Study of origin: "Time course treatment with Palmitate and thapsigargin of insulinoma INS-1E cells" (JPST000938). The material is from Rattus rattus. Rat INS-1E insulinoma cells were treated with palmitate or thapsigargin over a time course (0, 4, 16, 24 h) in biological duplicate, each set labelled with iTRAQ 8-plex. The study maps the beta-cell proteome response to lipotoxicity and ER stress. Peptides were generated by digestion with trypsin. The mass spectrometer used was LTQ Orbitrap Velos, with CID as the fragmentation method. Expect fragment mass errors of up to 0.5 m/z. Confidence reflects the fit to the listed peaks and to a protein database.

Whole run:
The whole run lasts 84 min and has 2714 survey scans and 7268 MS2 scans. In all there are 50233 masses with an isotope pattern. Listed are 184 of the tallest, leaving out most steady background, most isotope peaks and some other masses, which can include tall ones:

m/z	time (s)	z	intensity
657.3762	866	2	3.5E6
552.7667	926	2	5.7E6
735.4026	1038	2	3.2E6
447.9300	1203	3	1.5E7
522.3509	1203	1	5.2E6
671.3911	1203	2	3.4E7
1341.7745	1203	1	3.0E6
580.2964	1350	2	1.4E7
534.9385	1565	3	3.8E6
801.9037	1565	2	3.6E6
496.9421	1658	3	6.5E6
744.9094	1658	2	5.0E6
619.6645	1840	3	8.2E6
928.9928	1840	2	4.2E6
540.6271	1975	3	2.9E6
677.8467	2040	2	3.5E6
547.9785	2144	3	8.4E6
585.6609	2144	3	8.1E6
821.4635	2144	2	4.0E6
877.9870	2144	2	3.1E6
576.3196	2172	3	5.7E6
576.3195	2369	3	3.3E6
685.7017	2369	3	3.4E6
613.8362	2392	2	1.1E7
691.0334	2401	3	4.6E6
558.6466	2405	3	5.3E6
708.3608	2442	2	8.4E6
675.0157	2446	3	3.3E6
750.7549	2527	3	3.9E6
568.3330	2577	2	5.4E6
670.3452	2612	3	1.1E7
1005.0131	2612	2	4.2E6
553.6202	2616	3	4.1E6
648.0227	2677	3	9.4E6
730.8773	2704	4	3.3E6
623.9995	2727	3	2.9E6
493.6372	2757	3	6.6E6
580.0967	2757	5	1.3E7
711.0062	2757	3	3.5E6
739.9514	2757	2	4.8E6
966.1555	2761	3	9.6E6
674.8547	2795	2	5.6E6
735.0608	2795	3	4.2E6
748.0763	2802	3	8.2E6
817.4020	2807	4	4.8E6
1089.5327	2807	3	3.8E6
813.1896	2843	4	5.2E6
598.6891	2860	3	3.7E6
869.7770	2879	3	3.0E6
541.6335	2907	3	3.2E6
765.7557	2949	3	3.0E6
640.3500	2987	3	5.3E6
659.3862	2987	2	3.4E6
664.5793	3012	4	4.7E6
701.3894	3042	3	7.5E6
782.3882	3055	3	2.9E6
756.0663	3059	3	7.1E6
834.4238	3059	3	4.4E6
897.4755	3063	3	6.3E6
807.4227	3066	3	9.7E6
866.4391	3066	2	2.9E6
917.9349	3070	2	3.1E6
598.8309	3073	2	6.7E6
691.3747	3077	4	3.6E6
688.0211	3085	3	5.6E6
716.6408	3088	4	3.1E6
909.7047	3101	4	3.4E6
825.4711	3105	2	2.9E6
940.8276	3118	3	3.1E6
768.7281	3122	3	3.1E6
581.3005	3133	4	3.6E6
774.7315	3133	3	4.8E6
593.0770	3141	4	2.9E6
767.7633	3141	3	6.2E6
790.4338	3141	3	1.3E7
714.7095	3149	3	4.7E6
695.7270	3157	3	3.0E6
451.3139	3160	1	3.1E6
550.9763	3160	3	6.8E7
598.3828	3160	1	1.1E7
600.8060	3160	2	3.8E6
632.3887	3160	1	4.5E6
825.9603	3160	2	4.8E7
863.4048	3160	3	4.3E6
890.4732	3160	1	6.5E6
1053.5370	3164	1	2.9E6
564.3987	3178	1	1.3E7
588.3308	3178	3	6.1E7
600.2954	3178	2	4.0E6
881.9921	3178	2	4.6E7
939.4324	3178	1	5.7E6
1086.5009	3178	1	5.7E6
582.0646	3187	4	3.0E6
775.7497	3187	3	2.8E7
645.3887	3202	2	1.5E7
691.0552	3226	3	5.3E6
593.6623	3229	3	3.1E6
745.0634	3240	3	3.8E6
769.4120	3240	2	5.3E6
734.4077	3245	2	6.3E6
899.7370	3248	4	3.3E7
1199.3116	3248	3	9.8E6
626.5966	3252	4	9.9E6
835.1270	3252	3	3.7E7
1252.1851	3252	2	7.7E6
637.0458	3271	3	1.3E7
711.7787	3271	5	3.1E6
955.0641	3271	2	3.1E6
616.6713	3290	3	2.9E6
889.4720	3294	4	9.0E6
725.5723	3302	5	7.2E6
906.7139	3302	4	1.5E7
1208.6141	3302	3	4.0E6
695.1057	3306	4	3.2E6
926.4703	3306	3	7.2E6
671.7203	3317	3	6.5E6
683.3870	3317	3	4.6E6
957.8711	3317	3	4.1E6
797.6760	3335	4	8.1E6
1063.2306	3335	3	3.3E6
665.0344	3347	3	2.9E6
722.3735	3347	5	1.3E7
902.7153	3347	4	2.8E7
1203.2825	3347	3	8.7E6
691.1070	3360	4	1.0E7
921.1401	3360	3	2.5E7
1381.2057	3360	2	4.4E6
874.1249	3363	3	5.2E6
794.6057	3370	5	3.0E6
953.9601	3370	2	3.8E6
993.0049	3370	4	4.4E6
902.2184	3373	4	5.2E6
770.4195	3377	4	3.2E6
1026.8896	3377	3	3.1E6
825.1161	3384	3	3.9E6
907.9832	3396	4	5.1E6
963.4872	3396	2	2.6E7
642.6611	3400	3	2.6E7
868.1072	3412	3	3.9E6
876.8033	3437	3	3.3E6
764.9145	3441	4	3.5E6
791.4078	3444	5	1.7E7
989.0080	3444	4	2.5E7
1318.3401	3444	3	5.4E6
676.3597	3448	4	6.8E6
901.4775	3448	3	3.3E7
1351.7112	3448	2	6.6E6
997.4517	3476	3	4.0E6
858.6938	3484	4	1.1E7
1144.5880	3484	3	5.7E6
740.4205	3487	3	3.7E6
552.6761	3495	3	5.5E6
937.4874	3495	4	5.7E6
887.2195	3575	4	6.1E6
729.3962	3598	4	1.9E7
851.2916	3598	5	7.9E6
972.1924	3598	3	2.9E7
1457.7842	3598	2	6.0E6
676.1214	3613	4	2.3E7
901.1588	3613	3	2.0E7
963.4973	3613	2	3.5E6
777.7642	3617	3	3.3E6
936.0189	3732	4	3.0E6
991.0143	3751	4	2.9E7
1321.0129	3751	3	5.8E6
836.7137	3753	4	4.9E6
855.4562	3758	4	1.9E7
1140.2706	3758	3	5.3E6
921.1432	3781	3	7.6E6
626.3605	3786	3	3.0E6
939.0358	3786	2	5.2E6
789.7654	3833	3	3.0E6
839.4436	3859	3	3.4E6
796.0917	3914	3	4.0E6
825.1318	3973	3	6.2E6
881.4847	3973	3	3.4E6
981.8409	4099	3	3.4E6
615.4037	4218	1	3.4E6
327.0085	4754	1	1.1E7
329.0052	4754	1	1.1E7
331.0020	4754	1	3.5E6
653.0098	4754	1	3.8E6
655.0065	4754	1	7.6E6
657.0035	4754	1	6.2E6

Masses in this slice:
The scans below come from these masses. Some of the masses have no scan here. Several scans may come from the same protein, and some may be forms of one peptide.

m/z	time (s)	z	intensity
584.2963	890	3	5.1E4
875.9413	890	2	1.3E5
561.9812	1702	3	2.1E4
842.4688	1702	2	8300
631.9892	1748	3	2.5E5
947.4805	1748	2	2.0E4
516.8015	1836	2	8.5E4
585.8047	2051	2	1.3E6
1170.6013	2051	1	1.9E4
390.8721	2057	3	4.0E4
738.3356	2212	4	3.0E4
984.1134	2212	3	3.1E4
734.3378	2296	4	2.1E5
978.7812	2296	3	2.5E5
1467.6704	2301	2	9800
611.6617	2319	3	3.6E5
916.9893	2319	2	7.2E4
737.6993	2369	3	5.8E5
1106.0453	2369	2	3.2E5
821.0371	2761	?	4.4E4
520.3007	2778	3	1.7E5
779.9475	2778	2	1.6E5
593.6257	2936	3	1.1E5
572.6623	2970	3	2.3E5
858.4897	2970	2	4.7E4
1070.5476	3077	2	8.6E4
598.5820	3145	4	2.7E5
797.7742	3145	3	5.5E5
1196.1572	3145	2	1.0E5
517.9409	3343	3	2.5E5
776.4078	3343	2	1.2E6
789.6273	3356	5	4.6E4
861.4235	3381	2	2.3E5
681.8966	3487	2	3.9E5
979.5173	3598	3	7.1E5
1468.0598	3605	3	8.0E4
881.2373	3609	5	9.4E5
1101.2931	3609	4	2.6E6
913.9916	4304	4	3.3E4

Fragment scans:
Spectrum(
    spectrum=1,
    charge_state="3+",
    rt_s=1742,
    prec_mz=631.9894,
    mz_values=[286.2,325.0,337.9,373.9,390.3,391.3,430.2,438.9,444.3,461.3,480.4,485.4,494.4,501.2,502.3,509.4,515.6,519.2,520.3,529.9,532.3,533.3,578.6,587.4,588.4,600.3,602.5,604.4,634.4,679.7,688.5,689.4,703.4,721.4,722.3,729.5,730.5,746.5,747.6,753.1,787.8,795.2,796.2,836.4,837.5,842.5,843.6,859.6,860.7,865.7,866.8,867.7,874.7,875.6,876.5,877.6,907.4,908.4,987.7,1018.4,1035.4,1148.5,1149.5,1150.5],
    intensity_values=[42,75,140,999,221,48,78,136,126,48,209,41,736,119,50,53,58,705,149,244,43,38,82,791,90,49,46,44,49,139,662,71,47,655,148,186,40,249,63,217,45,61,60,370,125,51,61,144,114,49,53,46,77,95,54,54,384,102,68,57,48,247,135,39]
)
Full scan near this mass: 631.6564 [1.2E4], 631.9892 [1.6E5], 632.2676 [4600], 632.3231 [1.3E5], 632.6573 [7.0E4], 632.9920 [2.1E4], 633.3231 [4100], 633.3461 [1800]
Proposed sequence: (+304.21)-RLGDLQADSDESQR
Confidence: firm
Other contenders: nothing close
Fragment annotation: y2-NH3 = 286.2; b4^2 = 373.9; y3 = 390.3; y3 M+1 = 391.3; b1 = 461.3; b6^2 = 494.4; y4-H2O = 501.2; y4 = 519.2; y4 M+1 = 520.3; b7^2 = 529.9; b8-H2O^2 = 578.6; b8^2 = 587.4; y5 = 634.4; b10-H2O^2 = 679.7; b10^2 = 688.5; y6-H2O = 703.4; y6 = 721.4; y6 M+1 = 722.3; b4-NH3 = 729.5; b4-NH3 M+1 = 730.5; b4 = 746.5; b4 M+1 = 747.6; b11^2 = 753.1; y7 = 836.4; y7 M+1 = 837.5; b5-NH3 = 842.5; b5 = 859.6; y8 = 907.4; y8 M+1 = 908.4; b6 = 987.7; y9-NH3 = 1018.4; y9 = 1035.4; y10 = 1148.5; y10 M+1 = 1149.5

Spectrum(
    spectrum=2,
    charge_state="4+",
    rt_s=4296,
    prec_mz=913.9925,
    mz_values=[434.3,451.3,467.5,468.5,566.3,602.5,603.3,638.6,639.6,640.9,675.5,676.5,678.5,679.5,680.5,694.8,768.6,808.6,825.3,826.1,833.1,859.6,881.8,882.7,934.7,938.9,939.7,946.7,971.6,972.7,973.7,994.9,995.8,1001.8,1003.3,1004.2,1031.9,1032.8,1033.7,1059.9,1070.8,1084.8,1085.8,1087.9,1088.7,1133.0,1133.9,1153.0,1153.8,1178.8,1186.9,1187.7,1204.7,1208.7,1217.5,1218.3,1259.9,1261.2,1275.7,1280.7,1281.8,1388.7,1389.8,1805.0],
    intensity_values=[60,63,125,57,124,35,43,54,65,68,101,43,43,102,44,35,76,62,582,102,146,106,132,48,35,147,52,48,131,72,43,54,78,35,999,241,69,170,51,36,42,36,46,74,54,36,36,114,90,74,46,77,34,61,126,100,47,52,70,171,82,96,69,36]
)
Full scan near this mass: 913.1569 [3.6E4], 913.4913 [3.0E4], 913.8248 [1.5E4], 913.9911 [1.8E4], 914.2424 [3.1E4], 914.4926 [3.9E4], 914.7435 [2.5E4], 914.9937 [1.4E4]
Proposed sequence: (+304.21)-YDFFQTMSVIGGLLLVVALGPGGVSMDEK(+304.21) at M+1
Confidence: tentative
Other contenders: nothing close
Fragment annotation: y1-NH3 = 434.3; y1 = 451.3; y10^2 = 640.9; b4-H2O = 859.6; b14^2 = 938.9; b15^2 = 995.8; y17^2 = 1001.8; b17-H2O^2 = 1085.8; b19^2 = 1186.9; y10 = 1280.7; y10 M+1 = 1281.8; y25^2 = 1388.7

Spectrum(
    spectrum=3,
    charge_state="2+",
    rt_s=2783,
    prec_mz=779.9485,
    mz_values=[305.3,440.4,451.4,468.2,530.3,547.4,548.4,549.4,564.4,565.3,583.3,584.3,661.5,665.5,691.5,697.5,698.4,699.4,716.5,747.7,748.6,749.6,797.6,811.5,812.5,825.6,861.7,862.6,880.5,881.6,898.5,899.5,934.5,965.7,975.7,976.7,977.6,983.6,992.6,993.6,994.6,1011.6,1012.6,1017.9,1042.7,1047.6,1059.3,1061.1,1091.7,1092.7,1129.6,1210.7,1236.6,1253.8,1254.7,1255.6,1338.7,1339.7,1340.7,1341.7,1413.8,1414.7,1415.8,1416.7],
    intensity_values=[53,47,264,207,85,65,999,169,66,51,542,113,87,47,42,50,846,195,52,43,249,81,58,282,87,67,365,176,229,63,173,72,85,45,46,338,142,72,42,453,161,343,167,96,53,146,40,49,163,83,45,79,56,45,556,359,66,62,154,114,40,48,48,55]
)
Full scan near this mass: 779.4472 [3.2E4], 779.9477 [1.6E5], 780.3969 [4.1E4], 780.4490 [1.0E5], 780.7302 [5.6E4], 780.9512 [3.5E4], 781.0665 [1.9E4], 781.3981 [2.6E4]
Proposed sequence: (+304.21)-YDDISLPK(+304.21)
Confidence: firm
Other contenders: nothing close
Fragment annotation: a1 = 440.4; y1 = 451.4; b1 = 468.2; y2-H2O = 530.3; y2 = 548.4; y2 M+1 = 549.4; b2 = 583.3; b2 M+1 = 584.3; y3 = 661.5; b3 = 698.4; b3 M+1 = 699.4; y4 = 748.6; y4 M+1 = 749.6; b4 = 811.5; b4 M+1 = 812.5; y5 = 861.7; y5 M+1 = 862.6; b5-H2O = 880.5; b5-H2O M+1 = 881.6; b5 = 898.5; b5 M+1 = 899.5; y6 = 976.7; y6 M+1 = 977.6; a6 = 983.6; b6-H2O = 993.6; b6-H2O M+1 = 994.6; b6 = 1011.6; b6 M+1 = 1012.6; y7 = 1091.7; y7 M+1 = 1092.7

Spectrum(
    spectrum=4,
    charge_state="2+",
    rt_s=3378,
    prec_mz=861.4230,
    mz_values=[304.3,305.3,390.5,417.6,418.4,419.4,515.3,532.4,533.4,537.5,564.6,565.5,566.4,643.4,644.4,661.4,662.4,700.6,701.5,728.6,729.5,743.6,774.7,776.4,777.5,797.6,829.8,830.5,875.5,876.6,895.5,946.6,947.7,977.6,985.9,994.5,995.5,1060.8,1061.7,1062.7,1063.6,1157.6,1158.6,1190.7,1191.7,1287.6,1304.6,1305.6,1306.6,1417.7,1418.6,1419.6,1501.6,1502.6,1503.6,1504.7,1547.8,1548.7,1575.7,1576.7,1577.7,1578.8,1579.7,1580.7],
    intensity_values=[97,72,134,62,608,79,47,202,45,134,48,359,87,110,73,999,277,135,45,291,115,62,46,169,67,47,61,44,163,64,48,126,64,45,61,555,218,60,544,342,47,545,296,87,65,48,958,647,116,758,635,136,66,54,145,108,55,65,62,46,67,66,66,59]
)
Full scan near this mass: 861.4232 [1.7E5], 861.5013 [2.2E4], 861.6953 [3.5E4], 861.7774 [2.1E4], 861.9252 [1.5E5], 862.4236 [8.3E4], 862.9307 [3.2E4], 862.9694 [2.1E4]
Proposed sequence: (+304.21)-LFYFADENNER
Confidence: firm
Other contenders: nothing close
Fragment annotation: y2 = 304.3; a1 = 390.5; b1 or y3 = 418.4; y4-NH3 = 515.3; y4 = 532.4; y4 M+1 = 533.4; a2 = 537.5; b2 = 565.5; b2 M+1 = 566.4; y5-H2O = 643.4; y5 = 661.4; y5 M+1 = 662.4; a3 = 700.6; b3 = 728.6; b3 M+1 = 729.5; y6 = 776.4; y6 M+1 = 777.5; y7-NH3 = 830.5; b4 = 875.5; b4 M+1 = 876.6; b5 = 946.6; b5 M+1 = 947.7; y8-NH3 = 977.6; y8 = 994.5; y8 M+1 = 995.5; b6 = 1061.7; b6 M+1 = 1062.7; y9 = 1157.6; y9 M+1 = 1158.6; b7 = 1190.7; b7 M+1 = 1191.7; y10-NH3 = 1287.6; y10 = 1304.6; y10 M+1 = 1305.6; b10 = 1547.8; b10 M+1 = 1548.7

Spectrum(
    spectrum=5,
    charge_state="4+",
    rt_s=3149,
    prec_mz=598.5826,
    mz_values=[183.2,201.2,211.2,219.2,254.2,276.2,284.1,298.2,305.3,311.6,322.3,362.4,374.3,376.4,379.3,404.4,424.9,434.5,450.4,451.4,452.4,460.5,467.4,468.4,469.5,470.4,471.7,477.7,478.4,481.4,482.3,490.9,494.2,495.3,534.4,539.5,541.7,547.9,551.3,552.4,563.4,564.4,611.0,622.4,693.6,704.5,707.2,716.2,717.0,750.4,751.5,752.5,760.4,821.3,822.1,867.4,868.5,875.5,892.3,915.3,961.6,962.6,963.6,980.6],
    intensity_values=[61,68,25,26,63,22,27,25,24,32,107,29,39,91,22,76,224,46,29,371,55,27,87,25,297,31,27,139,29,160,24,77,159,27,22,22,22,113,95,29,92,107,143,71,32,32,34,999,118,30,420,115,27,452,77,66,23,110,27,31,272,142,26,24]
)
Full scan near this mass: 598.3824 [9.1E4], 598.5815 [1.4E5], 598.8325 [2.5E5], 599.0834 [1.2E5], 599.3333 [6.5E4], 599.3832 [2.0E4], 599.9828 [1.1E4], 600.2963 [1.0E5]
Proposed sequence: (+304.21)-VM(+15.99)AEPIPLPADPM(+15.99)ELK(+304.21)
Confidence: firm
Other contenders: nothing close
Fragment annotation: a1 or b4^2 = 376.4; b1 = 404.4; b5^2 = 424.9; y1 = 451.4; y1 M+1 = 452.4; y5^2 = 469.5; b6^2 = 481.4; b2 = 551.3; b2 M+1 = 552.4; y2 = 564.4; y8^2 = 611.0; b3 = 622.4; y3 = 693.6; y10^2 = 716.2; b4 = 751.5; b4 M+1 = 752.5; y12^2 = 821.3; b6 = 961.6; b6 M+1 = 962.6

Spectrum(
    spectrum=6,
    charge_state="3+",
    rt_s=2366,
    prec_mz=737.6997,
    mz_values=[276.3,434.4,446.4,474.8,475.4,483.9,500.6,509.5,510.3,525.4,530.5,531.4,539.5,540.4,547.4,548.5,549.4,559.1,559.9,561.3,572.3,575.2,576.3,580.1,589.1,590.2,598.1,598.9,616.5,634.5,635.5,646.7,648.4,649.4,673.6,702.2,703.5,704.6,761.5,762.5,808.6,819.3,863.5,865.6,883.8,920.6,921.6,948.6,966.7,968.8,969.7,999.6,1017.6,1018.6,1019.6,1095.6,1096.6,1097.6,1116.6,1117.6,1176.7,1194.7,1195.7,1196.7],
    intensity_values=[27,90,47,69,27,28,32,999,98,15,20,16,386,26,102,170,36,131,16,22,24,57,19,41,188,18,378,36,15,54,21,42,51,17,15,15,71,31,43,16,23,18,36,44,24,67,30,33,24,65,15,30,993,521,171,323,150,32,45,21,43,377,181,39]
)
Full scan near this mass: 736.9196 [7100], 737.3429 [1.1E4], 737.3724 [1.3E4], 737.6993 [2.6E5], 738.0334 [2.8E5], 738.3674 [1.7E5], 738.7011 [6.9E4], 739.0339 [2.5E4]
Proposed sequence: (+304.21)-ELSSSGTEVPGC(+57.02)QEGLTR
Confidence: firm
Other contenders: nothing close
Fragment annotation: y2 = 276.3; b1 = 434.4; y4 = 446.4; y9^2 = 509.5; b2 = 547.4; b8^2 = 548.5; y10^2 = 559.1; b9-H2O^2 = 589.1; b9^2 = 598.1; b3 = 634.5; b3 M+1 = 635.5; b5 = 808.6; y7 = 863.5; b6 = 865.6; b14^2 = 883.8; y8 = 920.6; y8 M+1 = 921.6; b7-H2O = 948.6; b7 = 966.7; y9-H2O = 999.6; y9 = 1017.6; y9 M+1 = 1018.6; b8 = 1095.6; b8 M+1 = 1096.6; y10 = 1116.6; y10 M+1 = 1117.6; b9-H2O = 1176.7; b9 = 1194.7; b9 M+1 = 1195.7

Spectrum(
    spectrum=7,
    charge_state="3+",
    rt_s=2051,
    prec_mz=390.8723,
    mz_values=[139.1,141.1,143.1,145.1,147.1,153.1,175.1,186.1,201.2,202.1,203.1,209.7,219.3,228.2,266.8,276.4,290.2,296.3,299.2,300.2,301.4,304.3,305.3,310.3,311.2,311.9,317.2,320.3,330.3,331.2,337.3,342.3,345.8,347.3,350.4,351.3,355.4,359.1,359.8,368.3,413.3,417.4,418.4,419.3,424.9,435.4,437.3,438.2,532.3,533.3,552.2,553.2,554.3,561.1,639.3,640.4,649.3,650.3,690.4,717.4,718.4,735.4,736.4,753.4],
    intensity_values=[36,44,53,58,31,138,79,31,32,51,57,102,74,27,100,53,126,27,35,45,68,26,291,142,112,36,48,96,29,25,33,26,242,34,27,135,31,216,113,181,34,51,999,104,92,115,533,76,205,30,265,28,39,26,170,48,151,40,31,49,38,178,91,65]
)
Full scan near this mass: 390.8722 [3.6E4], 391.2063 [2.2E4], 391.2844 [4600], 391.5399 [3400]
Proposed sequence: (+304.21)-LNSDFDR
Confidence: firm
Other contenders: nothing close
Fragment annotation: y1 = 175.1; b2^2 = 266.8; y2 = 290.2; y5^2 = 320.3; b1 = 418.4; b1 M+1 = 419.3; y3 = 437.3; y3 M+1 = 438.2; b2 = 532.3; b2 M+1 = 533.3; y4 = 552.2; y4 M+1 = 553.2; y5 = 639.3; y5 M+1 = 640.4; y6-H2O = 735.4; y6-H2O M+1 = 736.4; y6 = 753.4

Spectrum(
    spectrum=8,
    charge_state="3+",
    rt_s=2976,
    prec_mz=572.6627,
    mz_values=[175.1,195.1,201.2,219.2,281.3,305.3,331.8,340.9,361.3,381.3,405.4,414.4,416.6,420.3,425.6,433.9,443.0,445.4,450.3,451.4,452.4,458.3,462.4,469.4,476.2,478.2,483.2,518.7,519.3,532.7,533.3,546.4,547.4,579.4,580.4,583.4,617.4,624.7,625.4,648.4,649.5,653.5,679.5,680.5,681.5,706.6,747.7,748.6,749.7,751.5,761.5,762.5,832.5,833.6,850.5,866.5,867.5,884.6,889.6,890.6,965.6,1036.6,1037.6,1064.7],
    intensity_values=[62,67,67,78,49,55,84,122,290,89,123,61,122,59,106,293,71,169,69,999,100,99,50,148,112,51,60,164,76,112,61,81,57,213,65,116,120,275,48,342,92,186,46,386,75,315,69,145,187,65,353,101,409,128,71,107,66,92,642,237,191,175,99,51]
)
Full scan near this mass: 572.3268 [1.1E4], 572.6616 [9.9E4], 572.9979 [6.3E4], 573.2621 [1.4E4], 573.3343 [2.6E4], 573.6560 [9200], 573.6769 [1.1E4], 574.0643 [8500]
Proposed sequence: (+304.21)-DLDIAGFTQK(+304.21)
Confidence: firm
Other contenders: nothing close
Fragment annotation: y3^2 = 340.9; b4^2 = 381.3; y4^2 = 414.4; b1 = 420.3; y5-H2O^2 = 433.9; y5^2 = 443.0; b6^2 = 445.4; y1 = 451.4; y1 M+1 = 452.4; y6-H2O^2 = 469.4; y6^2 = 478.2; b7^2 = 518.7; b2 = 533.3; y2 = 579.4; y2 M+1 = 580.4; y8-H2O^2 = 583.4; b3 = 648.4; b3 M+1 = 649.5; y3 = 680.5; y3 M+1 = 681.5; b4 = 761.5; b4 M+1 = 762.5; b5 = 832.5; b5 M+1 = 833.6; y5-H2O = 866.5; y5 = 884.6; b6 = 889.6; b6 M+1 = 890.6; b7 = 1036.6; b7 M+1 = 1037.6

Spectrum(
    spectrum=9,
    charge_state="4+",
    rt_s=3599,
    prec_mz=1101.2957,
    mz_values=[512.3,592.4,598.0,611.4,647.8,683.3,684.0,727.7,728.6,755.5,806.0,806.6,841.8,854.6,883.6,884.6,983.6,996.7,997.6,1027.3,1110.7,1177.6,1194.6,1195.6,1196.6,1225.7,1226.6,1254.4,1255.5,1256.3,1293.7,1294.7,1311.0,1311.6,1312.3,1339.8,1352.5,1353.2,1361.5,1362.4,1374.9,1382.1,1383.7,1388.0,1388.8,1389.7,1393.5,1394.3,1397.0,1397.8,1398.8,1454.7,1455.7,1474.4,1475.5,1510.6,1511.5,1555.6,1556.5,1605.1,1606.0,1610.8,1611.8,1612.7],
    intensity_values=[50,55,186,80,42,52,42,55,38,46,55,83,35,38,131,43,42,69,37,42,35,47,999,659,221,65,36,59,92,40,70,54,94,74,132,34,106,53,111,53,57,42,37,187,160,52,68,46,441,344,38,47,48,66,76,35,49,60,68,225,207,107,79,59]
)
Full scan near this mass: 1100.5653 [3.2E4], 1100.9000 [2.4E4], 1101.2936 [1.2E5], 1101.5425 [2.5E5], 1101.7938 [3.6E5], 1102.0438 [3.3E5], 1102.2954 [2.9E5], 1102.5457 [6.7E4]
Proposed sequence: (+304.21)-ASEYQLNDSAAYYLNDLDRLTAPGYVPNEQDVLHSR
Confidence: firm
Other contenders: nothing close
Fragment annotation: y4 = 512.3; b3 = 592.4; y10^2 = 598.0; y5 = 611.4; b4 = 755.5; y14^2 = 806.0; y7 = 854.6; b5 = 883.6; b5 M+1 = 884.6; y8 = 983.6; b6 = 996.7; b6 M+1 = 997.6; b7 = 1110.7; y10-NH3 = 1177.6; y10 = 1194.6; y10 M+1 = 1195.6; b8 = 1225.7; b8 M+1 = 1226.6; b19^2 = 1254.4; y22^2 = 1255.5; y11 = 1293.7; b20^2 = 1311.0; y23^2 = 1311.6; b21-H2O^2 = 1352.5; b21^2 = 1361.5; b10 = 1383.7; b22-H2O^2 = 1388.0; y24^2 = 1393.5; b22^2 = 1397.0; b11 = 1454.7; b11 M+1 = 1455.7; y26^2 = 1510.6; b25^2 = 1555.6; b26^2 = 1605.1; y14 = 1610.8; y14 M+1 = 1611.8

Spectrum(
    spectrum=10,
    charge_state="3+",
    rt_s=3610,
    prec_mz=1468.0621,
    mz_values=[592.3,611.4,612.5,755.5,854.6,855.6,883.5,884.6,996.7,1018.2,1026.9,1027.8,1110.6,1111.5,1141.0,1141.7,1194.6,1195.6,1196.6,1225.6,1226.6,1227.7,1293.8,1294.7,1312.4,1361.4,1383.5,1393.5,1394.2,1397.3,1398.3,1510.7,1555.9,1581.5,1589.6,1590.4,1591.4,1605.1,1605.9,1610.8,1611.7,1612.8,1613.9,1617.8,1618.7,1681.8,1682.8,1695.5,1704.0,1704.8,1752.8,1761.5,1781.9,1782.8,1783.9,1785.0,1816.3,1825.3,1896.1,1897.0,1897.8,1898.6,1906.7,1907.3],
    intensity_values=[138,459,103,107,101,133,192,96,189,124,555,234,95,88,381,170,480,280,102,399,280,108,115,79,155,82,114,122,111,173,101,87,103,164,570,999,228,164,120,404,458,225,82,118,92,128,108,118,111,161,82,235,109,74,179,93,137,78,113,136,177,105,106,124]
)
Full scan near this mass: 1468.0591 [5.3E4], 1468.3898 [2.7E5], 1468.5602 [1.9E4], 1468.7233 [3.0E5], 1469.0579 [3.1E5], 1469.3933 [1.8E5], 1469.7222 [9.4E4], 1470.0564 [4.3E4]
Same neutral mass as scan 9, in a different charge state and at about the same time. The peaks in common include scan 9's b26^2, y5, y7, y10, y11, y14, y24^2 and y26^2.
Proposed sequence: (+304.21)-ASEYQLNDSAAYYLNDLDRLTAPGYVPNEQDVLHSR
Confidence: good
Other contenders: nothing close
Fragment annotation: b3 = 592.3; y5 = 611.4; y5 M+1 = 612.5; b4 = 755.5; y7 = 854.6; b5 = 883.5; b5 M+1 = 884.6; b6 = 996.7; y18^2 = 1026.9; b7 = 1110.6; y20^2 = 1141.0; y10 = 1194.6; y10 M+1 = 1195.6; b8 = 1225.6; b8 M+1 = 1226.6; y11 = 1293.8; b21^2 = 1361.4; b10 = 1383.5; y24^2 = 1393.5; y26^2 = 1510.7; y28^2 = 1589.6; b26^2 = 1605.1; y14 = 1610.8; y14 M+1 = 1611.7; b12 = 1617.8; b12 M+1 = 1618.7; y15 = 1681.8; y15 M+1 = 1682.8; y30^2 = 1704.0; y17 = 1896.1; y17 M+1 = 1897.0

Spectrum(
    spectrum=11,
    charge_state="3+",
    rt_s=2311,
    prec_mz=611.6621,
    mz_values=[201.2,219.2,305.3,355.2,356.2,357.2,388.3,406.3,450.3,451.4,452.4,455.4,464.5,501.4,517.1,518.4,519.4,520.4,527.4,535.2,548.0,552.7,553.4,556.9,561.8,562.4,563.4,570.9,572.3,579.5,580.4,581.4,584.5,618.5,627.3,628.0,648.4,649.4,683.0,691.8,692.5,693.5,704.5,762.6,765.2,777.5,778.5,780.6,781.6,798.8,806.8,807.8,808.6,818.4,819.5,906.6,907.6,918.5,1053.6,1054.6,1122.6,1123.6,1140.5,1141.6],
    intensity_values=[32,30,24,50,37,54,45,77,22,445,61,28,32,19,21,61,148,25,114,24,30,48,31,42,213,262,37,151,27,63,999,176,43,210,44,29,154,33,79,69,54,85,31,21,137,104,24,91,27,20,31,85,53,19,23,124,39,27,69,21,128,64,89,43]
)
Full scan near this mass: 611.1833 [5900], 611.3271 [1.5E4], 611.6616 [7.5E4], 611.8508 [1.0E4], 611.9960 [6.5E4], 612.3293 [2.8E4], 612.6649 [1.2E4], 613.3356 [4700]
Proposed sequence: (+304.21)-TLEEEM(+15.99)SLEK(+304.21)
Confidence: firm
Other contenders: nothing close
Fragment annotation: b1 = 406.3; y1 = 451.4; y1 M+1 = 452.4; y5^2 = 464.5; b2-H2O = 501.4; b2 = 519.4; b2 M+1 = 520.4; b6^2 = 527.4; b7-H2O^2 = 561.8; b7^2 = 570.9; y2 = 580.4; y2 M+1 = 581.4; b8-H2O^2 = 618.5; b3 = 648.4; b3 M+1 = 649.4; y3 = 693.5; y4-H2O = 762.6; b4 = 777.5; b4 M+1 = 778.5; y4 = 780.6; y4 M+1 = 781.6; b5 = 906.6; b5 M+1 = 907.6; b6 = 1053.6; b6 M+1 = 1054.6; b7-H2O = 1122.6; b7-H2O M+1 = 1123.6; b7 = 1140.5; b7 M+1 = 1141.6

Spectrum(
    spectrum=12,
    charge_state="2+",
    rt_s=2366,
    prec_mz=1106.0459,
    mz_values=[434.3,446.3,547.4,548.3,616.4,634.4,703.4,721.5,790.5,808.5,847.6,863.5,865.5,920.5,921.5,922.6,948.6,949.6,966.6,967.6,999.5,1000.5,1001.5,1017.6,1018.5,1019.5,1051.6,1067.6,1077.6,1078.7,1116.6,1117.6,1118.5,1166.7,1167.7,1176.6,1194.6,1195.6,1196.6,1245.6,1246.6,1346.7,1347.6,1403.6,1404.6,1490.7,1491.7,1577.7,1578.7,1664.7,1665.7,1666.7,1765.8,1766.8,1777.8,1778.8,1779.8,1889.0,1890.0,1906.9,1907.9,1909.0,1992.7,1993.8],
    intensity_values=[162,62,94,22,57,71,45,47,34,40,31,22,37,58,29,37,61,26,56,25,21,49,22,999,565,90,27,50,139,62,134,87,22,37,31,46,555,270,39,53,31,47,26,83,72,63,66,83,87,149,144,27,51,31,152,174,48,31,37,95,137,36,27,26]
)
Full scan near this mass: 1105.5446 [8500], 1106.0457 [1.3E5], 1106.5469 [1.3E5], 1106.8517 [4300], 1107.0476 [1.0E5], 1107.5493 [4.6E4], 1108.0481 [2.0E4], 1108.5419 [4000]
Same neutral mass as scan 6, at another charge and at about the same time. Shared peaks include that scan's b6, b7, b9, y4, y7, y8, y9 and y10.
Proposed sequence: (+304.21)-ELSSSGTEVPGC(+57.02)QEGLTR
Confidence: firm
Other contenders: nothing close
Fragment annotation: b1 = 434.3; y4 = 446.3; b2 = 547.4; b2 M+1 = 548.3; b3-H2O = 616.4; b3 = 634.4; b4 = 721.5; b5-H2O = 790.5; b5 = 808.5; b6-H2O = 847.6; y7 = 863.5; b6 = 865.5; y8 = 920.5; y8 M+1 = 921.5; b7-H2O = 948.6; b7-H2O M+1 = 949.6; b7 = 966.6; b7 M+1 = 967.6; y9-H2O = 999.5; y9-NH3 = 1000.5; y9-NH3 M+1 = 1001.5; y9 = 1017.6; y9 M+1 = 1018.5; a8 = 1067.6; b8-H2O = 1077.6; b8-H2O M+1 = 1078.7; y10 = 1116.6; y10 M+1 = 1117.6; a9 = 1166.7; b9-H2O = 1176.6; b9 = 1194.6; b9 M+1 = 1195.6; y11 = 1245.6; y11 M+1 = 1246.6; y12 = 1346.7; y12 M+1 = 1347.6; y13 = 1403.6; y13 M+1 = 1404.6; y15 = 1577.7; y15 M+1 = 1578.7; y16 = 1664.7; y16 M+1 = 1665.7; b14 = 1765.8; b14 M+1 = 1766.8; y17 = 1777.8; y17 M+1 = 1778.8; a16 = 1907.9

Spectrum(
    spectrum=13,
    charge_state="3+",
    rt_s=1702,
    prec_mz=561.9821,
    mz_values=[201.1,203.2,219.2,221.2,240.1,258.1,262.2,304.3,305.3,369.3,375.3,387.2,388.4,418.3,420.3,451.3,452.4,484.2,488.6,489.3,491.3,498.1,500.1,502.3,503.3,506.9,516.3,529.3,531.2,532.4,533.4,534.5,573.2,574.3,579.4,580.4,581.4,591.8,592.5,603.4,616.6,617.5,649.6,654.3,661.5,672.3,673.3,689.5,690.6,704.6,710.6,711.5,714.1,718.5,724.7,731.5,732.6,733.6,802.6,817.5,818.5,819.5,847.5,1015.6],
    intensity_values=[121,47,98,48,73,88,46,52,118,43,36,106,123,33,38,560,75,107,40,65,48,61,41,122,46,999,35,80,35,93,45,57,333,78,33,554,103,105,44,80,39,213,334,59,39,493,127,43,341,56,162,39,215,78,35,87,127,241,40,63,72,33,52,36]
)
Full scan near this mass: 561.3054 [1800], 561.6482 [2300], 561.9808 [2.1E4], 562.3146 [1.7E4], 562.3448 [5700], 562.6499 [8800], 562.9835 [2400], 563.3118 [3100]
Proposed sequence: (+42.01)-GSAEDAVK(+304.21)EK(+304.21)
Confidence: firm
Other contenders: nothing close
Fragment annotation: b3-H2O = 240.1; b3 = 258.1; b4 = 387.2; y1 = 451.3; y1 M+1 = 452.4; b5-H2O = 484.2; b5 = 502.3; b5 M+1 = 503.3; y3^2 = 506.9; y9^3 = 529.3; b6 = 573.2; b6 M+1 = 574.3; y2 = 580.4; y2 M+1 = 581.4; y5^2 = 591.8; b9^2 = 617.5; y6^2 = 649.6; b7-H2O = 654.3; b7 = 672.3; b7 M+1 = 673.3; y7^2 = 714.1

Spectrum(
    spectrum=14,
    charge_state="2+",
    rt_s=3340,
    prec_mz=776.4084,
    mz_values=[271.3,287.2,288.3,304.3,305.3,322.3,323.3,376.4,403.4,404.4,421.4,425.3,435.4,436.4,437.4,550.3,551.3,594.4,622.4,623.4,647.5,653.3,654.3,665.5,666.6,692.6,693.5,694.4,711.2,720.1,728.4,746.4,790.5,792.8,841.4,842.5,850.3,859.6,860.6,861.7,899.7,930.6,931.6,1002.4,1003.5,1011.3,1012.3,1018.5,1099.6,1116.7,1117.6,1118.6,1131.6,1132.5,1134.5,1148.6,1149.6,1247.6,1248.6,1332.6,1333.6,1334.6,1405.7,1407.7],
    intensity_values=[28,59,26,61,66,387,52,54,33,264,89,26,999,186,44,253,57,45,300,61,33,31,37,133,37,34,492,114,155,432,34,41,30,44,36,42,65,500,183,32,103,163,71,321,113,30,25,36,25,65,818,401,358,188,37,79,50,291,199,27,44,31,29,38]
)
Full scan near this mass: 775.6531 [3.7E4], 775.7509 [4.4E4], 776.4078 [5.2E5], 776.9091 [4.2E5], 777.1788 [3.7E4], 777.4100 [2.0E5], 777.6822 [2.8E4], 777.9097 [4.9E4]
Proposed sequence: (+304.21)-VW(+31.99)APPDDFRI
Confidence: good
Other contenders: nothing close
Fragment annotation: y2-NH3 = 271.3; y2 = 288.3; a1 = 376.4; b1 = 404.4; y7-H2O^2 = 421.4; y3 = 435.4; y3 M+1 = 436.4; y4 = 550.3; y4 M+1 = 551.3; a2 = 594.4; b2 = 622.4; b2 M+1 = 623.4; y5-H2O = 647.5; a3 or y5 = 665.5; b3 = 693.5; b3 M+1 = 694.4; b9^2 = 711.2; b4 = 790.5; y7-NH3 = 842.5; y7 = 859.6; y7 M+1 = 860.6; y8 = 930.6; y8 M+1 = 931.6; b6 = 1002.4; b6 M+1 = 1003.5; b7-H2O = 1099.6; b7 = 1117.6; b7 M+1 = 1118.6; y9-NH3 = 1131.6; y9-NH3 M+1 = 1132.5; y9 = 1148.6; y9 M+1 = 1149.6

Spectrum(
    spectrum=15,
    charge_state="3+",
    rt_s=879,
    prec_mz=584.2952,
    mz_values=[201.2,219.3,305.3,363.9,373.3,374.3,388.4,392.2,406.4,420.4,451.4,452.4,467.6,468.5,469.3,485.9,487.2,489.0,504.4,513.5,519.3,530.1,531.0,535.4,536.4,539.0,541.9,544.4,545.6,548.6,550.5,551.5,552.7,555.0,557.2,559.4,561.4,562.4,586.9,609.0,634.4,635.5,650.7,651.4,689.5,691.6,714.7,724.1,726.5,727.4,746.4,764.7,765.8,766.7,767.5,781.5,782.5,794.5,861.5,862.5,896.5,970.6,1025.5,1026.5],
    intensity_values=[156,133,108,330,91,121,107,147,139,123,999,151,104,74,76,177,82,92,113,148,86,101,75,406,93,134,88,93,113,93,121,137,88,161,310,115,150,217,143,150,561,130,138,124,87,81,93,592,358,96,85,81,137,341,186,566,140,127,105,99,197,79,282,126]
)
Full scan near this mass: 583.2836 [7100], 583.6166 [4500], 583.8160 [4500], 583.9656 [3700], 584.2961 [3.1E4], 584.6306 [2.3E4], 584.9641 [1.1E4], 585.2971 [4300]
Proposed sequence: (+304.21)-TEVM(+15.99)DEM(+15.99)QK(+304.21)
Confidence: firm
Other contenders: nothing close
Fragment annotation: y3^2 = 363.9; b1 = 406.4; y1 = 451.4; y1 M+1 = 452.4; y5^2 = 485.9; b6-H2O^2 = 504.4; b6^2 = 513.5; b2 = 535.4; b2 M+1 = 536.4; y6^2 = 559.4; y2-H2O = 561.4; b7^2 = 586.9; y7^2 = 609.0; b3 = 634.4; b3 M+1 = 635.5; y3 = 726.5; y3 M+1 = 727.4; b4 = 781.5; b4 M+1 = 782.5; b5 = 896.5; y5 = 970.6; b6 = 1025.5; b6 M+1 = 1026.5

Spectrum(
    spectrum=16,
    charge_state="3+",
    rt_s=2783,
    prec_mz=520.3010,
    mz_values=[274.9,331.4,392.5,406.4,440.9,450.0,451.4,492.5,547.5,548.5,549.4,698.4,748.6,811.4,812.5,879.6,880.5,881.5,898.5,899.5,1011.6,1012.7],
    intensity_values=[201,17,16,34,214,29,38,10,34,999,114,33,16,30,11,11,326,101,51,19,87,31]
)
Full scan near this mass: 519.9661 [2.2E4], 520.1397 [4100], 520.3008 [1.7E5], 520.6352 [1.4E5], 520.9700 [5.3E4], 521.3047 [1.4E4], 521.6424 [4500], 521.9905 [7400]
Same neutral mass as scan 3, in a different charge state and at about the same time. Recurring here: that scan's b3, b4, b5, b6, y1, y2 and y4.
Proposed sequence: (+304.21)-YDDISLPK(+304.21)
Confidence: firm
Other contenders: nothing close
Fragment annotation: y2^2 = 274.9; b4^2 = 406.4; b5-H2O^2 = 440.9; b5^2 = 450.0; y1 = 451.4; y2 = 548.5; y2 M+1 = 549.4; b3 = 698.4; y4 = 748.6; b4 = 811.4; b4 M+1 = 812.5; b5-H2O = 880.5; b5-H2O M+1 = 881.5; b5 = 898.5; b5 M+1 = 899.5; b6 = 1011.6; b6 M+1 = 1012.7

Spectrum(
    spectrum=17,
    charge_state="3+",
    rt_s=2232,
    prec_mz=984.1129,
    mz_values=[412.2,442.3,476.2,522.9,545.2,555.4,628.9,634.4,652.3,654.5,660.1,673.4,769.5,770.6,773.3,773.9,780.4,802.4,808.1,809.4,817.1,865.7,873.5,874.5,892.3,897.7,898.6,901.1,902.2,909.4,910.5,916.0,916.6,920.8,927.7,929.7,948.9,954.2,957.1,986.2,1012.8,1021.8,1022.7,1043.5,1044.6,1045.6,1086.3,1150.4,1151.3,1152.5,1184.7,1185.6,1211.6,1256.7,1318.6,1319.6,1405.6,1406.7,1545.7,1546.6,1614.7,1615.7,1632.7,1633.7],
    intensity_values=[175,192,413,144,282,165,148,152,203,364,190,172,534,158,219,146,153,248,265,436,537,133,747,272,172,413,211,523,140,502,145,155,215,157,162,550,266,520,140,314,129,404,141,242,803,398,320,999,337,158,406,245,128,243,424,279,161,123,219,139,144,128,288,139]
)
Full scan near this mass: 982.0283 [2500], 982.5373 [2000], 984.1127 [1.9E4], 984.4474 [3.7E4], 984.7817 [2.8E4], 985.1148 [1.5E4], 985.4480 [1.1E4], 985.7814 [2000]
Proposed sequence: (+304.21)-HLVDQM(+15.99)PDSSDSPAGLAEQC(+57.02)PGM(+31.99)R
Confidence: good
Other contenders: nothing close
Fragment annotation: b1 = 442.3; b6^2 = 522.9; b2 = 555.4; b8^2 = 628.9; y5-H2O = 634.4; y5 = 652.3; b3 = 654.5; y12^2 = 660.1; b4 = 769.5; b4 M+1 = 770.6; y6 = 780.4; b12-H2O^2 = 808.1; b12^2 = 817.1; b13^2 = 865.7; y7-NH3 or b14-H2O^2 = 892.3; b5 = 897.7; b5 M+1 = 898.6; b14^2 = 901.1; y7 = 909.4; y7 M+1 = 910.5; b15^2 = 929.7; y18^2 = 954.2; b16^2 = 986.2; b17-H2O^2 = 1012.8; b17^2 = 1021.8; b6 = 1044.6; b6 M+1 = 1045.6; b18^2 = 1086.3; b19^2 or y10 = 1150.4; b8 = 1256.7; y12 = 1318.6; y12 M+1 = 1319.6; y13 = 1405.6; y13 M+1 = 1406.7; b11 = 1545.7; b11 M+1 = 1546.6; b12 = 1632.7; b12 M+1 = 1633.7

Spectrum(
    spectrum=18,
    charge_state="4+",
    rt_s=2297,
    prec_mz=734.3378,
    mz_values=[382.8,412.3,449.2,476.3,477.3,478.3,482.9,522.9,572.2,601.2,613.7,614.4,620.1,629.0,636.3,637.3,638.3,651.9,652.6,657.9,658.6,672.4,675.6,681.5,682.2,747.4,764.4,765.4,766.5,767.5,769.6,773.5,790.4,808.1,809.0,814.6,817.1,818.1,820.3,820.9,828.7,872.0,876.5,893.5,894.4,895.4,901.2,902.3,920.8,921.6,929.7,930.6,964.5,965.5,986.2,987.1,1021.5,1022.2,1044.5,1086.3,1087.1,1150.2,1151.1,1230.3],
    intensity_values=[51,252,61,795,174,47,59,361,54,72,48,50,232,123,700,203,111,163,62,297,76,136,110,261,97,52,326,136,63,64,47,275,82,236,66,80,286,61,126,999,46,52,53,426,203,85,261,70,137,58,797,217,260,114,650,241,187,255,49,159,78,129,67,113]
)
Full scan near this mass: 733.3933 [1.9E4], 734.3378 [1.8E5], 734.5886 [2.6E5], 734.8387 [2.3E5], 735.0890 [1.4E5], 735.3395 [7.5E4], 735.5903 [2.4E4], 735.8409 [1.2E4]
Relative to scan 17, this peptide measures about 15.99 Da lighter. Shared peaks include scan 17's b6^2, b8^2, b12^2, b14^2, b15^2, b16^2, b17^2 and b18^2. Moved by the same mass, divided by the ion's charge: that scan's y5 to 636.3, y6 to 764.4, y7 to 893.5, y12^2 to 651.9.
Proposed sequence: (+304.21)-HLVDQM(+15.99)PDSSDSPAGLAEQC(+57.02)PGM(+15.99)R
Confidence: firm
Other contenders: nothing close
Fragment annotation: y6^2 = 382.8; y4 = 476.3; y4 M+1 = 477.3; y8^2 = 482.9; b6^2 = 522.9; b8^2 = 629.0; y5 = 636.3; y5 M+1 = 637.3; y12^2 = 651.9; b9^2 = 672.4; y6-NH3 = 747.4; y6 = 764.4; y6 M+1 = 765.4; b4 = 769.6; b11^2 = 773.5; b12-H2O^2 = 808.1; b12^2 = 817.1; y7-NH3 = 876.5; y7 = 893.5; y7 M+1 = 894.4; b14^2 = 901.2; b15^2 = 929.7; y8 = 964.5; y8 M+1 = 965.5; b16^2 = 986.2; b17^2 = 1021.5; b6 = 1044.5; b18^2 = 1086.3; b19^2 = 1150.2; b20^2 = 1230.3

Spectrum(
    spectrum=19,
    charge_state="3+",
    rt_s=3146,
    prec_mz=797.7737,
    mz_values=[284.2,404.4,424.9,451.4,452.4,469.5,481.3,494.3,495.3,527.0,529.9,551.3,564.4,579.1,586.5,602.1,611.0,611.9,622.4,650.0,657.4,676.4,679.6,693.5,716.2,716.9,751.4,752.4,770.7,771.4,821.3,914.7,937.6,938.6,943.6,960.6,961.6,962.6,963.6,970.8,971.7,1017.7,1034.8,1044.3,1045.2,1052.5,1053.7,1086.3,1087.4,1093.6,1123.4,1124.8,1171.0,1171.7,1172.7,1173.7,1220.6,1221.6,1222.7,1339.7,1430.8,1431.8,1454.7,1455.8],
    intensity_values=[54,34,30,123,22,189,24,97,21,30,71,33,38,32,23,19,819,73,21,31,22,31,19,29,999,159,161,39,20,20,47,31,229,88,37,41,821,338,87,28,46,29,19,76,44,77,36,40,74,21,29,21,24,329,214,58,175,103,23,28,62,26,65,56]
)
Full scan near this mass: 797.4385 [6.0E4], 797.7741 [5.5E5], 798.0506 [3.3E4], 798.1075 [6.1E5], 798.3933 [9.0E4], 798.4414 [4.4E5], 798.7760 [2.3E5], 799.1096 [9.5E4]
The same neutral mass as scan 5, at another charge and at about the same time. The peaks in common include that scan's b4, b6, y1, y2, y3, y5^2, y8^2 and y10^2.
Proposed sequence: (+304.21)-VM(+15.99)AEPIPLPADPM(+15.99)ELK(+304.21)
Confidence: firm
Other contenders: nothing close
Fragment annotation: b1 = 404.4; y1 = 451.4; y1 M+1 = 452.4; y5^2 = 469.5; b2 = 551.3; y2 = 564.4; b8^2 = 586.5; y8^2 = 611.0; b3 = 622.4; y3 = 693.5; y10^2 = 716.2; b4 = 751.4; b4 M+1 = 752.4; b14^2 = 914.7; y5 = 937.6; y5 M+1 = 938.6; b6-H2O = 943.6; b6 = 961.6; b6 M+1 = 962.6; y6 = 1052.5; y6 M+1 = 1053.7; b8 = 1171.7; b8 M+1 = 1172.7; y8 = 1220.6; y8 M+1 = 1221.6; b10 = 1339.7; y10 = 1430.8; y10 M+1 = 1431.8; b11 = 1454.7; b11 M+1 = 1455.8

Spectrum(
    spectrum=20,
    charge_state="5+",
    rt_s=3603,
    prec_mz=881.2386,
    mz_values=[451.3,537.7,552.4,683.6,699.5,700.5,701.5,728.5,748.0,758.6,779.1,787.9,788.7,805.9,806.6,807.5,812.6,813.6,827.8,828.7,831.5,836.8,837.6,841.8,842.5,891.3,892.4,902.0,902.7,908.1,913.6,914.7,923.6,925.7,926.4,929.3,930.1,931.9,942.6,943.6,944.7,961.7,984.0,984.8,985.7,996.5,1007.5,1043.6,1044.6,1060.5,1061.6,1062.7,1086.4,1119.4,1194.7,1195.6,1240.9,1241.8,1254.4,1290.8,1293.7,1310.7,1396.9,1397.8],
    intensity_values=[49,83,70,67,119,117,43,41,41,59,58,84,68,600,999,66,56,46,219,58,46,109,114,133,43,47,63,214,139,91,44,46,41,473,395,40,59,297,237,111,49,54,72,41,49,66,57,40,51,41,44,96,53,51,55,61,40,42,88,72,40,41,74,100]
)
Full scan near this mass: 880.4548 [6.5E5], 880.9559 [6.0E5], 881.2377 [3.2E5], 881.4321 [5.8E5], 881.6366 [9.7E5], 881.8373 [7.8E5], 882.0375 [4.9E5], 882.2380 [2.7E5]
The same neutral mass as scan 9, at another charge and at about the same time. The peaks in common include that scan's b6, b19^2, b20^2, b22^2, y10, y11 and y14^2.
Proposed sequence: (+304.21)-ASEYQLNDSAAYYLNDLDRLTAPGYVPNEQDVLHSR
Confidence: good
Other contenders: nothing close
Fragment annotation: y14^2 = 805.9; y15^2 = 841.8; b6 = 996.5; y10 = 1194.7; b19^2 = 1254.4; y11 = 1293.7; b20^2 = 1310.7; b22^2 = 1396.9

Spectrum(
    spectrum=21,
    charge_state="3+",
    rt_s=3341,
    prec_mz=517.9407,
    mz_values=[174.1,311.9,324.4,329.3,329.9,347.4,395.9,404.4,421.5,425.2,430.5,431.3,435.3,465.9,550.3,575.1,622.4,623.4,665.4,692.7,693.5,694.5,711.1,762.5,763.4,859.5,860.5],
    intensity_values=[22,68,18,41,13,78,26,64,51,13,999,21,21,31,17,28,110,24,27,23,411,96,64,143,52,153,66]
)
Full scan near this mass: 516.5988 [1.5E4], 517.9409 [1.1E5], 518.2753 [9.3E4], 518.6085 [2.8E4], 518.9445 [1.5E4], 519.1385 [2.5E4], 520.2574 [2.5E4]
The same neutral mass as scan 14, in a different charge state and at about the same time. The peaks in common include that scan's b1, b2, b3, b9^2, y3, y4 and y7.
Proposed sequence: (+304.21)-VW(+31.99)APPDDFRI
Confidence: good
Other contenders: nothing close
Fragment annotation: b1 = 404.4; y7-H2O^2 = 421.5; y7^2 = 430.5; y3 = 435.3; y8^2 = 465.9; y4 = 550.3; y9^2 = 575.1; b2 = 622.4; b2 M+1 = 623.4; b3 = 693.5; b3 M+1 = 694.5; b9^2 = 711.1; y6 = 762.5; y6 M+1 = 763.4; y7 = 859.5; y7 M+1 = 860.5

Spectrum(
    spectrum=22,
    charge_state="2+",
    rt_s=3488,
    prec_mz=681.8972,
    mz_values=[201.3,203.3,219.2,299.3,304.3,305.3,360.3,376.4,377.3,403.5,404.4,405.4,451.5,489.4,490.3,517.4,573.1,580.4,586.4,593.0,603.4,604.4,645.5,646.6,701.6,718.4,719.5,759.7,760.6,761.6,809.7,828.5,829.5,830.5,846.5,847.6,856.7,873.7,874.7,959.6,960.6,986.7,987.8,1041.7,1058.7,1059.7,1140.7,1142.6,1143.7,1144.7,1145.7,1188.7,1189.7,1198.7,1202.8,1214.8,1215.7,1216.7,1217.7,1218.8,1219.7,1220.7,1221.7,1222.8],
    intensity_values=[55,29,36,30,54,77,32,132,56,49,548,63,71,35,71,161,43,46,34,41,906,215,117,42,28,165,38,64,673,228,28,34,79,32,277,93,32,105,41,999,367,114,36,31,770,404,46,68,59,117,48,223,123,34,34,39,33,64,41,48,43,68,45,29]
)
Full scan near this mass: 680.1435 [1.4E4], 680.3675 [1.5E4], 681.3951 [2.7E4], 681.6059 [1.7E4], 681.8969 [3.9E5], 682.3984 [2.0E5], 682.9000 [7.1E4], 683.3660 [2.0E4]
Proposed sequence: (+304.21)-VLQDLLSDR
Confidence: firm
Other contenders: nothing close
Fragment annotation: a1 = 376.4; y3 = 377.3; b1 = 404.4; b1 M+1 = 405.4; a2 = 489.4; y4 = 490.3; b2 = 517.4; y5-NH3 = 586.4; y5 = 603.4; y5 M+1 = 604.4; b3 = 645.5; b3 M+1 = 646.6; y6 = 718.4; y6 M+1 = 719.5; b4 = 760.6; b4 M+1 = 761.6; y7-H2O = 828.5; y7-NH3 = 829.5; y7-NH3 M+1 = 830.5; y7 = 846.5; y7 M+1 = 847.6; b5-NH3 = 856.7; b5 = 873.7; b5 M+1 = 874.7; y8 = 959.6; y8 M+1 = 960.6; b6 = 986.7; b6 M+1 = 987.8; b8 = 1188.7; b8 M+1 = 1189.7

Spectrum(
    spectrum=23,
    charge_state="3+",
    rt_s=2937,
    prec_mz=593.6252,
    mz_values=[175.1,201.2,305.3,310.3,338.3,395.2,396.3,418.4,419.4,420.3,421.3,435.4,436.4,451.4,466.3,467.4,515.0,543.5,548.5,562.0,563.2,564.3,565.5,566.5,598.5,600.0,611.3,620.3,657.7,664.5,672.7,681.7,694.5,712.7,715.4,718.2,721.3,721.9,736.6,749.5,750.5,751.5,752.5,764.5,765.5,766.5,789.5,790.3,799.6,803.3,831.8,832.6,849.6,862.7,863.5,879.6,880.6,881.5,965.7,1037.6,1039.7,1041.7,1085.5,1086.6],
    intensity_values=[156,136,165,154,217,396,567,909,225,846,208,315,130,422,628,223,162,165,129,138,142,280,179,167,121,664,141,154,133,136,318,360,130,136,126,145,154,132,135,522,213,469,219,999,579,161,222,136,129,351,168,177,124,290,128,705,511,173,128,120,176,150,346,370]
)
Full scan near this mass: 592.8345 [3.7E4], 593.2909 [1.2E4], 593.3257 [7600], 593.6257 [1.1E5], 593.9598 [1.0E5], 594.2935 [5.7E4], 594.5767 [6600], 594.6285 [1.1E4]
Proposed sequence: (+304.21)-IYW(+31.99)NDGLDQYR
Confidence: good
Other contenders: nothing close
Fragment annotation: y1 = 175.1; y2 = 338.3; b1 = 418.4; b1 M+1 = 419.4; y3 = 466.3; y3 M+1 = 467.4; b5^2 = 515.0; b6^2 = 543.5; y9^2 or b7^2 = 600.0; b8^2 = 657.7; y10^2 = 681.7; y5 = 694.5; b9^2 = 721.3; y6 = 751.5; y6 M+1 = 752.5; b3 = 799.6; b10^2 = 803.3; b6 = 1085.5

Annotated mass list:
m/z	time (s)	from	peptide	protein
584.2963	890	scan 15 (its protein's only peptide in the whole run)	(+304.21)-TEVM(+15.99)DEM(+15.99)QK(+304.21)	Sik3 (rests on one peptide)
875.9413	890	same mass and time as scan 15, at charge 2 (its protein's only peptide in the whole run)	(+304.21)-TEVM(+15.99)DEM(+15.99)QK(+304.21)	Sik3 (rests on one peptide)
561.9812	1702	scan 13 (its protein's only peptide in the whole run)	(+42.01)-GSAEDAVK(+304.21)EK(+304.21)	Sgsm2 (rests on one peptide)
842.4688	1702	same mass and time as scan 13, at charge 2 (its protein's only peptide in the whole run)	(+42.01)-GSAEDAVK(+304.21)EK(+304.21)	Sgsm2 (rests on one peptide)
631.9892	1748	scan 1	(+304.21)-RLGDLQADSDESQR	Myo18a
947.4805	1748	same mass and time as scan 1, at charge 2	(+304.21)-RLGDLQADSDESQR	Myo18a
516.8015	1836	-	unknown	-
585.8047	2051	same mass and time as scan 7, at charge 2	(+304.21)-LNSDFDR	Me1
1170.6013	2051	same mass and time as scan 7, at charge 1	(+304.21)-LNSDFDR	Me1
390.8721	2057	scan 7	(+304.21)-LNSDFDR	Me1
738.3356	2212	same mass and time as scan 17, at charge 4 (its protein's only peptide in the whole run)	(+304.21)-HLVDQM(+15.99)PDSSDSPAGLAEQC(+57.02)PGM(+31.99)R	Cdkn1b (rests on one peptide)
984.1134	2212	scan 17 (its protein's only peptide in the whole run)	(+304.21)-HLVDQM(+15.99)PDSSDSPAGLAEQC(+57.02)PGM(+31.99)R	Cdkn1b (rests on one peptide)
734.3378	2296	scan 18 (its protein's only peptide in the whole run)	(+304.21)-HLVDQM(+15.99)PDSSDSPAGLAEQC(+57.02)PGM(+15.99)R	Cdkn1b (rests on one peptide)
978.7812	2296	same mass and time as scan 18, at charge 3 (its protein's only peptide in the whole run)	(+304.21)-HLVDQM(+15.99)PDSSDSPAGLAEQC(+57.02)PGM(+15.99)R	Cdkn1b (rests on one peptide)
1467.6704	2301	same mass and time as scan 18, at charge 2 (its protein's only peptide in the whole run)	(+304.21)-HLVDQM(+15.99)PDSSDSPAGLAEQC(+57.02)PGM(+15.99)R	Cdkn1b (rests on one peptide)
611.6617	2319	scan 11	(+304.21)-TLEEEM(+15.99)SLEK(+304.21)	Synj1
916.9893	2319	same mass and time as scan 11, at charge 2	(+304.21)-TLEEEM(+15.99)SLEK(+304.21)	Synj1
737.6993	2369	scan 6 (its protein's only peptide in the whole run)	(+304.21)-ELSSSGTEVPGC(+57.02)QEGLTR	Rnf40 (rests on one peptide)
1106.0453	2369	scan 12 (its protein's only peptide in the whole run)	(+304.21)-ELSSSGTEVPGC(+57.02)QEGLTR	Rnf40 (rests on one peptide)
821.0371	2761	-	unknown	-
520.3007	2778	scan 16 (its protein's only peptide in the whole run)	(+304.21)-YDDISLPK(+304.21)	St7l (or a close relative) (rests on one peptide)
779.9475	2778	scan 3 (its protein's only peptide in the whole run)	(+304.21)-YDDISLPK(+304.21)	St7l (or a close relative) (rests on one peptide)
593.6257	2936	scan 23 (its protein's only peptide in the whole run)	(+304.21)-IYW(+31.99)NDGLDQYR	Papss1 (rests on one peptide)
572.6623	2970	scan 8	(+304.21)-DLDIAGFTQK(+304.21)	Myo18a
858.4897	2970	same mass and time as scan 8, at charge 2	(+304.21)-DLDIAGFTQK(+304.21)	Myo18a
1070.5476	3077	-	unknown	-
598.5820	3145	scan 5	(+304.21)-VM(+15.99)AEPIPLPADPM(+15.99)ELK(+304.21)	Surf4
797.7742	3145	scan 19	(+304.21)-VM(+15.99)AEPIPLPADPM(+15.99)ELK(+304.21)	Surf4
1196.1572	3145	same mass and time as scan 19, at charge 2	(+304.21)-VM(+15.99)AEPIPLPADPM(+15.99)ELK(+304.21)	Surf4
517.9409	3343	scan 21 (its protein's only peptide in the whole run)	(+304.21)-VW(+31.99)APPDDFRI	Mrpl13 (rests on one peptide)
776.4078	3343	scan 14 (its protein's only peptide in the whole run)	(+304.21)-VW(+31.99)APPDDFRI	Mrpl13 (rests on one peptide)
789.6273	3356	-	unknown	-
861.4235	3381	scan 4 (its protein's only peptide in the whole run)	(+304.21)-LFYFADENNER	Tram2 (rests on one peptide)
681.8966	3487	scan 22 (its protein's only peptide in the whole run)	(+304.21)-VLQDLLSDR	Pde4dip (rests on one peptide)
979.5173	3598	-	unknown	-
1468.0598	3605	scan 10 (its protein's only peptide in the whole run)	(+304.21)-ASEYQLNDSAAYYLNDLDRLTAPGYVPNEQDVLHSR	Gnat3 (rests on one peptide)
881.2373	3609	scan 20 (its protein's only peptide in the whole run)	(+304.21)-ASEYQLNDSAAYYLNDLDRLTAPGYVPNEQDVLHSR	Gnat3 (rests on one peptide)
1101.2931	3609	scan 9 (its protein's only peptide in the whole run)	(+304.21)-ASEYQLNDSAAYYLNDLDRLTAPGYVPNEQDVLHSR	Gnat3 (rests on one peptide)
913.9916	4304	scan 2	(+304.21)-YDFFQTMSVIGGLLLVVALGPGGVSMDEK(+304.21) at M+1 (uncertain)	Surf4, if the peptide is right

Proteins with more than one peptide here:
- Scans 1 and 8: 2 peptides of Unconventional myosin-XVIIIa (Myo18a, D3ZFD0, Rattus norvegicus). These scans cover residues 1400-1413 and 1496-1505 of its 2044 residues.